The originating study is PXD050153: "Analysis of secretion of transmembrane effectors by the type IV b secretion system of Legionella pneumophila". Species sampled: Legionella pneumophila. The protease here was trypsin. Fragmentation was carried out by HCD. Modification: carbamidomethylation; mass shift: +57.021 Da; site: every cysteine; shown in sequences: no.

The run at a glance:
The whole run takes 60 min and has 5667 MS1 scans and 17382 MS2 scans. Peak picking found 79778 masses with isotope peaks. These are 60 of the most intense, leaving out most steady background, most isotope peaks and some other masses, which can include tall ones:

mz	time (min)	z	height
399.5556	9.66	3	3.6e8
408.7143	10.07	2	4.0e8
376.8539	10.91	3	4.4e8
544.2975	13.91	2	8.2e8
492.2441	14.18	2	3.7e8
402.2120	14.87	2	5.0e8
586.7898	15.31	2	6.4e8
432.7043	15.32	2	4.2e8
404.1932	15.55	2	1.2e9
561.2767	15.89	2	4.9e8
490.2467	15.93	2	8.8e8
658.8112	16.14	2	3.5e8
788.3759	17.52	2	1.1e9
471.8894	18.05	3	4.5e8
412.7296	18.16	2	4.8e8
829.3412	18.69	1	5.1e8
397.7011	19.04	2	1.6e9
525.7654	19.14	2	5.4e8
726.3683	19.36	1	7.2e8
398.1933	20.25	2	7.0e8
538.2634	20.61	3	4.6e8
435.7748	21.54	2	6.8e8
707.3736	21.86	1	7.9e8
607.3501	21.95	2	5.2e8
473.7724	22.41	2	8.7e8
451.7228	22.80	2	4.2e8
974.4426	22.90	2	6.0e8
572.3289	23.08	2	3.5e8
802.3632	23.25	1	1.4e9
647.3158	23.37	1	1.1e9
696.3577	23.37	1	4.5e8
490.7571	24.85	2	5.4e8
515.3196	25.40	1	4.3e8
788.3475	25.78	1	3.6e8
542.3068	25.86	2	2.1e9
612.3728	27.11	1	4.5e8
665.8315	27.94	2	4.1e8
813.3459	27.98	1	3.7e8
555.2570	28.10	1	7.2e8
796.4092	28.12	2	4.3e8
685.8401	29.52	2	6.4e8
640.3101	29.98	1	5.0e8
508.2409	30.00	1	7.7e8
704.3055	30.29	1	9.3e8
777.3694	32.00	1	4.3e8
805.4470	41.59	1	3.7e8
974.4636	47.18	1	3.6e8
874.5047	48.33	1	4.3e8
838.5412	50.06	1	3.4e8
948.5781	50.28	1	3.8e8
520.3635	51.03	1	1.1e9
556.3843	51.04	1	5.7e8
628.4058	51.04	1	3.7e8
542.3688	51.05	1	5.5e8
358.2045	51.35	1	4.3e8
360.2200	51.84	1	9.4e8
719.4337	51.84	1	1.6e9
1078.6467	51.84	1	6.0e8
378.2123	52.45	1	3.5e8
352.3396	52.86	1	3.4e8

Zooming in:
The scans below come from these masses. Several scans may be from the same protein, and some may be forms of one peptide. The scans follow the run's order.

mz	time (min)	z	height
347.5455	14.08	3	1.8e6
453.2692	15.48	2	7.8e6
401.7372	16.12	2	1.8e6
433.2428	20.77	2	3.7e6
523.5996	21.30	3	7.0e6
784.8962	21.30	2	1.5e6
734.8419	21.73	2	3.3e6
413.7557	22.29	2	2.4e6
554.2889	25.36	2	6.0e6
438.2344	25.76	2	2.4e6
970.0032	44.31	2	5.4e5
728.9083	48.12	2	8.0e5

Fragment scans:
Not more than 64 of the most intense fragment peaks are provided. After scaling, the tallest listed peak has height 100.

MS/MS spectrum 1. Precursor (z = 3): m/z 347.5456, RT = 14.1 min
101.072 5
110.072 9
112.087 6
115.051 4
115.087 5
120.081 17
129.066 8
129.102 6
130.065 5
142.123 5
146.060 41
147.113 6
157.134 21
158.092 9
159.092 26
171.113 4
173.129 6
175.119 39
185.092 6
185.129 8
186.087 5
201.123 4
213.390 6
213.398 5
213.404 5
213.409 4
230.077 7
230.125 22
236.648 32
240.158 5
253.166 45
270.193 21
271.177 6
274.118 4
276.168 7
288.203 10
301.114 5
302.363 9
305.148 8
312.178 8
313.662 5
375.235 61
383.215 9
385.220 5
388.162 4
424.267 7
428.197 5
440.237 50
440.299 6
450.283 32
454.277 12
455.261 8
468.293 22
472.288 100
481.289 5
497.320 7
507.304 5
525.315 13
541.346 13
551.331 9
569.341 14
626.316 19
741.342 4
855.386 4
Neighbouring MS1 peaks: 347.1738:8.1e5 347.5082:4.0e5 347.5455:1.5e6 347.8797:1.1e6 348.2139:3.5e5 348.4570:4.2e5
Ion assignments: 472.29: y4, 375.24: y3, 175.12: y1, 236.65: y4++, 569.34: b5, 541.35: a5, 454.28: y4-H2O, 158.09: y1-NH3, 551.33: b5-H2O, 455.26: y4-NH3, 276.17: y2, 112.09: imm R-NH3, 201.12: a2
Candidates, best first:
1. DLARLPVTR (confidence 80%)
Source protein: a variant or close relative of CDP-Glycerol:Poly(Glycerophosphate) glycerophosphotransferase (Q9RDZ2), if the peptide is right
Likely interfering peptide: LAGGDWGAHR (3+, m/z 347.17): 185.13: b2, 312.18: y2, 383.22: y3, 440.24: y4, 626.32: y5, 741.34: y6, 855.39: y8

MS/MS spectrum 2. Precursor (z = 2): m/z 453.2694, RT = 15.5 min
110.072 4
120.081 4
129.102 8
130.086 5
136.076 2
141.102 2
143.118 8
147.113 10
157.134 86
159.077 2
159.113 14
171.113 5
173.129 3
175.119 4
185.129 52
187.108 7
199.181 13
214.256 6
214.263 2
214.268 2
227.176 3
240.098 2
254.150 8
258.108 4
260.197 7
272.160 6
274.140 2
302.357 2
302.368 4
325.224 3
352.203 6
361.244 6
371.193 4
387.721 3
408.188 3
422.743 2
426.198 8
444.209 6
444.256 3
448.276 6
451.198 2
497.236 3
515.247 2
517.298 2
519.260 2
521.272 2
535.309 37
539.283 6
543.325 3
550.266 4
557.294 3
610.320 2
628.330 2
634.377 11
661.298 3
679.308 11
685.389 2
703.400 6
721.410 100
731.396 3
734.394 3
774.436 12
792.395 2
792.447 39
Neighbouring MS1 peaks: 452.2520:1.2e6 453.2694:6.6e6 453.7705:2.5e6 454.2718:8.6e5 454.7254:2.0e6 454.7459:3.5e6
Ion assignments: 721.41: y7, 157.13: a2, 185.13: b2, 792.45: y8, 535.31: y5, 159.11: internal SV-CO, 774.44: y8-H2O, 634.38: y6, 147.11: y1, 129.10: y1-H2O, 254.15: b3-H2O, 260.20: y2, 187.11: internal SV, 703.40: y7-H2O, 361.24: y3, 448.28: y4, 272.16: b3, 352.20: y7-H2O++, 130.09: y1-NH3, 387.72: y8-H2O++, 628.33: b7-H2O, 517.30: y5-H2O, 159.08: internal AS, 274.14: internal SVS
Candidates, best first:
1. LASVSSTIK (confidence 99%)
Source protein: CDP-Glycerol:Poly(Glycerophosphate) glycerophosphotransferase (Q9RDZ2)

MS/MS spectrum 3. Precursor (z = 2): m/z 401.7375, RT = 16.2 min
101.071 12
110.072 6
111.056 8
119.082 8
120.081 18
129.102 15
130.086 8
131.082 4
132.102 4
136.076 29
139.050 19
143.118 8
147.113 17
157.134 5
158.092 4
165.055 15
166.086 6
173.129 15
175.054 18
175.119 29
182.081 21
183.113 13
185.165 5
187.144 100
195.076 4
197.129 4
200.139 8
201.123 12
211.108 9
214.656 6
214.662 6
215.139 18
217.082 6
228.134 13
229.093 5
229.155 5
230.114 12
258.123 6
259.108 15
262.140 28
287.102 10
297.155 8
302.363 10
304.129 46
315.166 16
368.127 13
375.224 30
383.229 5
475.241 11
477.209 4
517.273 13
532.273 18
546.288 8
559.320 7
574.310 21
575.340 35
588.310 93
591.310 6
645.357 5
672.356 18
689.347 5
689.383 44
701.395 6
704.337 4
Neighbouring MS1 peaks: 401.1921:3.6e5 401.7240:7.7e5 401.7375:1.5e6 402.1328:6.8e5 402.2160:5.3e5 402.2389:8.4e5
Ion assignments: 689.38: y6, 575.34: y5, 375.22: y3, 262.14: y2, 672.36: y6-NH3, 147.11: y1, 315.17: b3, 129.10: y1-H2O, 228.13: b2, 211.11: b2-NH3, 297.16: b3-H2O, 200.14: a2, 130.09: y1-NH3
Candidates, best first:
1. INSIIDK (confidence 99%)
Source protein: CDP-Glycerol:Poly(Glycerophosphate) glycerophosphotransferase (Q9RDZ2)

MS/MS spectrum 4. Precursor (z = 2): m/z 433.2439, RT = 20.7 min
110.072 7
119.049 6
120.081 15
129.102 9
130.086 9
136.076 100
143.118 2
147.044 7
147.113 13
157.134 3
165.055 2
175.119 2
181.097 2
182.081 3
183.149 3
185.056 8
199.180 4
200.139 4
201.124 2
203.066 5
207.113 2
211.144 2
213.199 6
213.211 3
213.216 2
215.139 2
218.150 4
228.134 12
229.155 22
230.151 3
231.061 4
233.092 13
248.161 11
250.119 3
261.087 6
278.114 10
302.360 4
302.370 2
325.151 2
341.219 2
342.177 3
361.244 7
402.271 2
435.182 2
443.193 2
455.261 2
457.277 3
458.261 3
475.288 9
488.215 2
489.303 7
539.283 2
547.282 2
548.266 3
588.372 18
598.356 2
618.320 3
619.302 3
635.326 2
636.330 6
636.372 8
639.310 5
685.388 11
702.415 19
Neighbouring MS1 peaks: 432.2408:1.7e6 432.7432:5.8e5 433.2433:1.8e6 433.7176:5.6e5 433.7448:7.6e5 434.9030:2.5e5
Ion assignments: 136.08: imm Y, 702.42: y6, 588.37: y5, 147.11: y1, 228.13: internal NL, 248.16: y2, 685.39: y6-NH3, 278.11: b2, 129.10: y1-H2O, 475.29: y4, 130.09: y1-NH3, 361.24: y3, 261.09: b2-NH3, 200.14: internal NL-CO, 342.18: internal NLN, 457.28: y4-H2O, 230.15: y2-H2O, 250.12: a2, 458.26: y4-NH3, 618.32: b5, 488.22: b4-NH3, 341.22: internal LNL, 455.26: internal NLNL, 215.14: internal LT
Candidates, best first:
1. YNLNLTK (confidence 99%)
Source protein: CDP-Glycerol:Poly(Glycerophosphate) glycerophosphotransferase (Q9RDZ2)

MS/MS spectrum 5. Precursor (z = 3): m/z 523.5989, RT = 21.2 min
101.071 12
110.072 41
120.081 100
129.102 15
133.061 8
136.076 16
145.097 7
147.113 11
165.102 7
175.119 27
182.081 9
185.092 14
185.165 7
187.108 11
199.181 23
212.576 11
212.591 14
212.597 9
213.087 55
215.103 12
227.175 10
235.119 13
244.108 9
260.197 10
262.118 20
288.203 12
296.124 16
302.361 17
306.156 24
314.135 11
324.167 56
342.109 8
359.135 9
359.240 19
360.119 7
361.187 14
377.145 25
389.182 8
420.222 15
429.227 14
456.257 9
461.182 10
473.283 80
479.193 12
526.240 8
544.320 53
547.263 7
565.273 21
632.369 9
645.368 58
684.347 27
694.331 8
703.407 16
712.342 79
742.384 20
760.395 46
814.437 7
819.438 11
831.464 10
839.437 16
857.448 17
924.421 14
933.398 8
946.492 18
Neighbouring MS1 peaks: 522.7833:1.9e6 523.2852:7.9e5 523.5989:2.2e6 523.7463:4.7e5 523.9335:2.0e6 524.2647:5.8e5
Ion assignments: 120.08: imm F, 473.28: y4, 712.34: b7, 645.37: y6, 324.17: b3, 213.09: internal PD, 544.32: y5, 760.40: y7, 110.07: imm H, 684.35: a7, 175.12: y1, 306.16: b3-H2O, 565.27: b6, 742.38: y7-H2O, 359.24: y3, 857.45: y8, 839.44: y8-H2O, 296.12: internal PDT-H2O, 420.22: y8-H2O++, 185.09: internal PS, 429.23: y8++, 924.42: b9, 235.12: internal HP, 288.20: y2, 314.14: internal PDT, 187.11: b2, 456.26: y4-NH3, 694.33: b7-H2O, 389.18: internal PSGF, 547.26: b6-H2O
Candidates, best first:
1. SVHPSGFPDTANAIR (confidence 99%)
Source protein: CDP-Glycerol:Poly(Glycerophosphate) glycerophosphotransferase (Q9RDZ2)

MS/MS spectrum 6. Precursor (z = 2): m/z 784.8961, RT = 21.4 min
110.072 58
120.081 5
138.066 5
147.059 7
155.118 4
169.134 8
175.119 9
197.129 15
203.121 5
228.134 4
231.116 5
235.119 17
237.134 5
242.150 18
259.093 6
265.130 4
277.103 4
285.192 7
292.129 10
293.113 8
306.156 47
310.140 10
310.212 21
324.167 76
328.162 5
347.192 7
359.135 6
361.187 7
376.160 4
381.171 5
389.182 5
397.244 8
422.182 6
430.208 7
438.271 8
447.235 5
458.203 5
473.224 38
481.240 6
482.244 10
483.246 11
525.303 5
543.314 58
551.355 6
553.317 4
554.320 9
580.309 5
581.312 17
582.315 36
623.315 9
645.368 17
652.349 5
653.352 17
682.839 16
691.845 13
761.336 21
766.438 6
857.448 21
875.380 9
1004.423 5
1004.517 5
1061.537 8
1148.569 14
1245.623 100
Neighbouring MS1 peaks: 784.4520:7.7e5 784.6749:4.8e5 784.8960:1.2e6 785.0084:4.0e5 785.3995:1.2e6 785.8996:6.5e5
The same neutral mass as scan 5, in a different charge state and at about the same time. The peaks in common include that scan's b3, y1, y6 and y8.
Ion assignments: 1245.62: y12, 324.17: b3, 110.07: imm H, 306.16: b3-H2O, 857.45: y8, 645.37: y6, 235.12: internal HP, 682.84: y13-H2O++, 1148.57: y11, 691.85: y13++, 292.13: internal SGF, 175.12: y1, 623.32: y12++, 1061.54: y10, 237.13: internal VH, 120.08: imm F, 389.18: internal PSGF, 1004.52: y9
Candidates, best first:
1. SVHPSGFPDTANAIR (confidence 99%)
Source protein: CDP-Glycerol:Poly(Glycerophosphate) glycerophosphotransferase (Q9RDZ2)

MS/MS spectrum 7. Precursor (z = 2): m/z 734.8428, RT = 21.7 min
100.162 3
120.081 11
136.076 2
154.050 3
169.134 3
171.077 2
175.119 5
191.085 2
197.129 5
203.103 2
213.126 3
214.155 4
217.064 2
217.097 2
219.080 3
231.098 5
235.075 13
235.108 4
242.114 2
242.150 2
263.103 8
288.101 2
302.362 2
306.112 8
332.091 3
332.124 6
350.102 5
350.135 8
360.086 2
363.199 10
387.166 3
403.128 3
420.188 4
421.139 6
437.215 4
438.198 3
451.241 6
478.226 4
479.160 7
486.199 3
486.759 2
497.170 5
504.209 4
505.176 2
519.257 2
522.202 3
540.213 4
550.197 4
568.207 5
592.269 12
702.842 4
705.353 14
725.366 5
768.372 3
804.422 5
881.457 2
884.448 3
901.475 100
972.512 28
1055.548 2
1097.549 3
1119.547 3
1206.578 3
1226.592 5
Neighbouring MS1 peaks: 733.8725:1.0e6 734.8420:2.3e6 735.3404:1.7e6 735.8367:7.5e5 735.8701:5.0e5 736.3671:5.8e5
Ion assignments: 901.48: y8, 972.51: y9, 705.35: y6, 235.08: internal SM[+15.9949], 592.27: y5, 120.08: imm F, 363.20: y3, 263.10: b2, 306.11: internal SM[+15.9949]A, 350.14: b3, 479.16: b4-H2O, 451.24: y8++, 332.12: b3-H2O, 421.14: internal DSM[+15.9949]A, 350.10: internal DSM[+15.9949], 197.13: internal PV, 568.21: b5, 175.12: y1, 804.42: y7, 497.17: b4, 702.84: prec-CH4SO++, 540.21: a5, 504.21: b5-CH4SO, 478.23: y4, 550.20: b5-H2O, 235.11: a2, 169.13: internal PV-CO, 219.08: internal M[+15.9949]A, 1119.55: y10, 332.09: internal DSM[+15.9949]-H2O, 884.45: y8-NH3, 1206.58: y11, 217.06: internal SM[+15.9949]-H2O, 191.09: internal M[+15.9949]A-CO, 486.76: y9++, 1055.55: y10-CH4SO, 288.10: internal SM[+15.9949]A-H2O
Candidates, best first:
1. FDSM[+15.9949]APVLNDSTR (confidence 99%)
Source protein: CDP-Glycerol:Poly(Glycerophosphate) glycerophosphotransferase (Q9RDZ2)

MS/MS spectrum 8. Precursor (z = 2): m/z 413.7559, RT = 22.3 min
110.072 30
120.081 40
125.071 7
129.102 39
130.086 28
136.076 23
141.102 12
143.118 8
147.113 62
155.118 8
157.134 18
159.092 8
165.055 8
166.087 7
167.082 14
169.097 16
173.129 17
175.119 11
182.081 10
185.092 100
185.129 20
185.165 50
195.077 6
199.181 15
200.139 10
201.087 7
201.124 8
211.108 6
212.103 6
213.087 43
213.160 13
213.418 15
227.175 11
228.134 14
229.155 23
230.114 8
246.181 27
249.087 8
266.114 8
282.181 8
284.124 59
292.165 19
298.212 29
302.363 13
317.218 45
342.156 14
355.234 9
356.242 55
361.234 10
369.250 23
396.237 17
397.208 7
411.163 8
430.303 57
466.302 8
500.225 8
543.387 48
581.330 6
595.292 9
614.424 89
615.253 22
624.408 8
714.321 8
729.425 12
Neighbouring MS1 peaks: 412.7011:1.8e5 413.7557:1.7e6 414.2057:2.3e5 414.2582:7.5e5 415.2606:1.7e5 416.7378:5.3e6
Ion assignments: 185.09: a2, 614.42: y6, 147.11: y1, 284.12: b3, 430.30: y4, 356.24: y7++, 543.39: y5, 317.22: y3, 213.09: b2, 129.10: y1-H2O, 298.21: internal AII, 130.09: y1-NH3, 246.18: y2, 369.25: internal AIIA, 229.16: y2-NH3, 185.13: internal AI, 157.13: internal AI-CO, 169.10: internal PA, 199.18: internal II-CO, 141.10: internal PA-CO, 227.18: internal II, 282.18: internal PAI, 266.11: b3-H2O, 466.30: internal PAIIA, 397.21: b4, 195.08: b2-H2O, 581.33: b6
Candidates, best first:
1. DPAIIAVK (confidence 99%)
Source protein: CDP-Glycerol:Poly(Glycerophosphate) glycerophosphotransferase (Q9RDZ2)

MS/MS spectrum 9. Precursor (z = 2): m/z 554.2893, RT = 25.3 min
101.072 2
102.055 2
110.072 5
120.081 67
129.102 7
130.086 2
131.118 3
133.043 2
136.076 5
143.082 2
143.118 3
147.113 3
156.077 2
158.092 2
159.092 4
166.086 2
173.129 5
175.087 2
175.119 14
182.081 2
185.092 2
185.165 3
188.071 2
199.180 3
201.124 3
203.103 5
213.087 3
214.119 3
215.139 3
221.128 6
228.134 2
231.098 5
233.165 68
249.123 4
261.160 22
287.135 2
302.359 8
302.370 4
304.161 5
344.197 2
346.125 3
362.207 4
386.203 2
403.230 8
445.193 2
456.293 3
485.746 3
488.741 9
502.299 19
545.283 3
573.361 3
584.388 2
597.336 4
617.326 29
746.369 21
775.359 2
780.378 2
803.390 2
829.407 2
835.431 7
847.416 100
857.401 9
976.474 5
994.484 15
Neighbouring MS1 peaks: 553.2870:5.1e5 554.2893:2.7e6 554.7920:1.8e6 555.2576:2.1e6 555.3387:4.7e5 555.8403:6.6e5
Ion assignments: 847.42: y7, 233.17: a2, 120.08: imm F, 617.33: y5, 261.16: b2, 746.37: y6, 502.30: y4, 994.48: y8, 175.12: y1, 488.74: y8-H2O++, 403.23: y3, 221.13: internal FT-CO, 976.47: y8-H2O, 231.10: internal TE, 203.10: internal TE-CO, 304.16: y2, 362.21: b3, 249.12: internal FT, 545.28: prec-H2O++, 213.09: internal TE-H2O, 346.13: internal TED, 829.41: y7-H2O, 158.09: y1-NH3, 102.06: imm E, 386.20: y3-NH3, 287.14: y2-NH3, 445.19: internal TEDV, 344.20: b3-H2O
Candidates, best first:
1. LFTEDVVER (confidence 99%)
Source protein: CDP-Glycerol:Poly(Glycerophosphate) glycerophosphotransferase (Q9RDZ2)

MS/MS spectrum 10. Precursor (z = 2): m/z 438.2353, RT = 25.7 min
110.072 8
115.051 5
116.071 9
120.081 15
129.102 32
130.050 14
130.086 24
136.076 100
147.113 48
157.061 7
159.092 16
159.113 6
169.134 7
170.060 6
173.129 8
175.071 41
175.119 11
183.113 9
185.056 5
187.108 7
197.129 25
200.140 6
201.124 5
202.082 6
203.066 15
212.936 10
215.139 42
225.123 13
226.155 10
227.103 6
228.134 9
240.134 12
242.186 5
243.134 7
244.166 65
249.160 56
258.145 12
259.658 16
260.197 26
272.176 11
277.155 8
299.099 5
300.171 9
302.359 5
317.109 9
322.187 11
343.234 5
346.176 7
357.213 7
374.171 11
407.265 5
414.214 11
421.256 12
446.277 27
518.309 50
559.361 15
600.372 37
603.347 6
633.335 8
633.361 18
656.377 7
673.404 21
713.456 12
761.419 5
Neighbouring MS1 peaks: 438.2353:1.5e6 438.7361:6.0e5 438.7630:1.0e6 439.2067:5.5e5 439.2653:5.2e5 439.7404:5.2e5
Ion assignments: 147.11: y1, 175.07: a2, 129.10: y1-H2O, 446.28: y3, 260.20: y2, 130.09: y1-NH3, 673.40: y5, 159.09: imm W, 559.36: y4, 203.07: b2, 414.21: internal NIW, 317.11: b3, 656.38: y5-NH3, 299.10: b3-H2O, 185.06: b2-H2O, 242.19: y2-H2O
Candidates, best first:
1. DSNIWIK (confidence 99%)
Source protein: CDP-Glycerol:Poly(Glycerophosphate) glycerophosphotransferase (Q9RDZ2)

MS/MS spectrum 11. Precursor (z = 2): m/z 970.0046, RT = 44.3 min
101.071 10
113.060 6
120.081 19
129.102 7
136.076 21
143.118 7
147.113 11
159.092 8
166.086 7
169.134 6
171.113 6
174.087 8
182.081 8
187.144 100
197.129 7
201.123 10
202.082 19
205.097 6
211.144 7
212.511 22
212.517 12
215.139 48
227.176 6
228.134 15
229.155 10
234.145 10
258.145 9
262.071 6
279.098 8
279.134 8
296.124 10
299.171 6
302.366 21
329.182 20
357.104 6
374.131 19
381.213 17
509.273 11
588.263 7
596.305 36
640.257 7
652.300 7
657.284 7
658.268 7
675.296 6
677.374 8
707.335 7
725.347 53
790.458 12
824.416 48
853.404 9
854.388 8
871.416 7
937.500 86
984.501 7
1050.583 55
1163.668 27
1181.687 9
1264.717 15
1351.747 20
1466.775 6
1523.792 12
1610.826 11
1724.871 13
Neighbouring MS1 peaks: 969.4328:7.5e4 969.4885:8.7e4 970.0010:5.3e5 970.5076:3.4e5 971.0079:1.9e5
Ion assignments: 187.14: a2, 937.50: y8, 1050.58: y9, 725.35: y6, 215.14: b2, 824.42: y7, 596.31: y5, 1163.67: y10, 1351.75: y12, 329.18: b3, 202.08: internal NS, 374.13: internal NSGD, 120.08: imm F, 381.21: y3, 1264.72: y11, 228.13: internal IN, 1724.87: y16, 1523.79: y14, 1610.83: y15, 147.11: y1, 509.27: y4, 101.07: imm Q, 234.15: y2, 174.09: internal NS-CO, 129.10: y1-H2O, 588.26: b6, 984.50: b10-H2O, 197.13: b2-H2O, 657.28: b7-H2O, 871.42: b9-H2O, 658.27: b7-NH3, 707.34: y6-H2O, 1466.78: y13, 675.30: b7, 227.18: internal LI
Candidates, best first:
1. TINSGDSTLILVESQFSK (confidence 99%)
Source protein: CDP-Glycerol:Poly(Glycerophosphate) glycerophosphotransferase (Q9RDZ2)

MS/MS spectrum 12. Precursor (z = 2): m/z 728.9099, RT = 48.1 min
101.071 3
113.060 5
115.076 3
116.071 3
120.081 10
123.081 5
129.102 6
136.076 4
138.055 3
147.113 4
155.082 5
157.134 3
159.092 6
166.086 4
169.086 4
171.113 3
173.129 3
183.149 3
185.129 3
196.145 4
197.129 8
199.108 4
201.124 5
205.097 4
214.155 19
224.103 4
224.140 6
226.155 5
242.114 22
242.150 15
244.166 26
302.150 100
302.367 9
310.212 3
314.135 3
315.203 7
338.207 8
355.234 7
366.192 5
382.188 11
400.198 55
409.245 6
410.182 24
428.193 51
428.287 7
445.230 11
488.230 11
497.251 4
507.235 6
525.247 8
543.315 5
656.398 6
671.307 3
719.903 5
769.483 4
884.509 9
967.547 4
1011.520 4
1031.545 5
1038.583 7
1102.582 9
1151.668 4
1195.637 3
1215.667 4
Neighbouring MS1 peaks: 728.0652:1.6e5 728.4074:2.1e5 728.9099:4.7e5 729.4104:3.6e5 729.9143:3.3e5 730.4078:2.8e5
Ion assignments: 244.17: y2, 214.16: a2, 242.15: b2, 884.51: y8, 1102.58: y10, 338.21: b3-NH3, 355.23: b3, 1038.58: y10-CH4SO, 315.20: y3, 428.29: y4, 224.14: b2-H2O, 409.25: b4-NH3, 129.10: y1-H2O, 656.40: y6, 1031.55: y9, 719.90: prec-H2O++, 226.16: y2-H2O, 543.32: y5, 147.11: y1, 1215.67: y11, 769.48: y7, 1151.67: y11-CH4SO, 1011.52: b9-H2O, 967.55: y9-CH4SO, 671.31: b6-NH3, 101.07: a1, 1195.64: b11-H2O
Candidates, best first:
1. QLIAM[+15.9949]DLLDLAPK (confidence 99%)
Source protein: CDP-Glycerol:Poly(Glycerophosphate) glycerophosphotransferase (Q9RDZ2)

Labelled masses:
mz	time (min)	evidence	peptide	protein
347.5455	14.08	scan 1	DLARLPVTR (uncertain)	a variant or close relative of CDP-Glycerol:Poly(Glycerophosphate) glycerophosphotransferase (Q9RDZ2), if the peptide is right
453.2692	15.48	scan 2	LASVSSTIK	CDP-Glycerol:Poly(Glycerophosphate) glycerophosphotransferase (Q9RDZ2)
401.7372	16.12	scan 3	INSIIDK	CDP-Glycerol:Poly(Glycerophosphate) glycerophosphotransferase (Q9RDZ2)
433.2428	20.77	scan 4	YNLNLTK	CDP-Glycerol:Poly(Glycerophosphate) glycerophosphotransferase (Q9RDZ2)
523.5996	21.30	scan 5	SVHPSGFPDTANAIR	CDP-Glycerol:Poly(Glycerophosphate) glycerophosphotransferase (Q9RDZ2)
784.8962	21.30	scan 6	SVHPSGFPDTANAIR	CDP-Glycerol:Poly(Glycerophosphate) glycerophosphotransferase (Q9RDZ2)
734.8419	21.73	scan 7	FDSM[+15.9949]APVLNDSTR	CDP-Glycerol:Poly(Glycerophosphate) glycerophosphotransferase (Q9RDZ2)
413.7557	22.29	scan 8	DPAIIAVK	CDP-Glycerol:Poly(Glycerophosphate) glycerophosphotransferase (Q9RDZ2)
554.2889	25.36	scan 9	LFTEDVVER	CDP-Glycerol:Poly(Glycerophosphate) glycerophosphotransferase (Q9RDZ2)
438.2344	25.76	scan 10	DSNIWIK	CDP-Glycerol:Poly(Glycerophosphate) glycerophosphotransferase (Q9RDZ2)
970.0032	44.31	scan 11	TINSGDSTLILVESQFSK	CDP-Glycerol:Poly(Glycerophosphate) glycerophosphotransferase (Q9RDZ2)
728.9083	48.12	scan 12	QLIAM[+15.9949]DLLDLAPK	CDP-Glycerol:Poly(Glycerophosphate) glycerophosphotransferase (Q9RDZ2)

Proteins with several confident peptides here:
- Scans 2, 3, 4, 5, 6, 7, 8, 9, 10, 11 and 12: 10 peptides of CDP-Glycerol:Poly(Glycerophosphate) glycerophosphotransferase (Q9RDZ2). These scans cover residues 155-161, 168-183, 252-264, 268-285, 306-318, 327-333, 376-390, 412-420 and 445-452 of its 505 residues. Scan 1 may belong here too.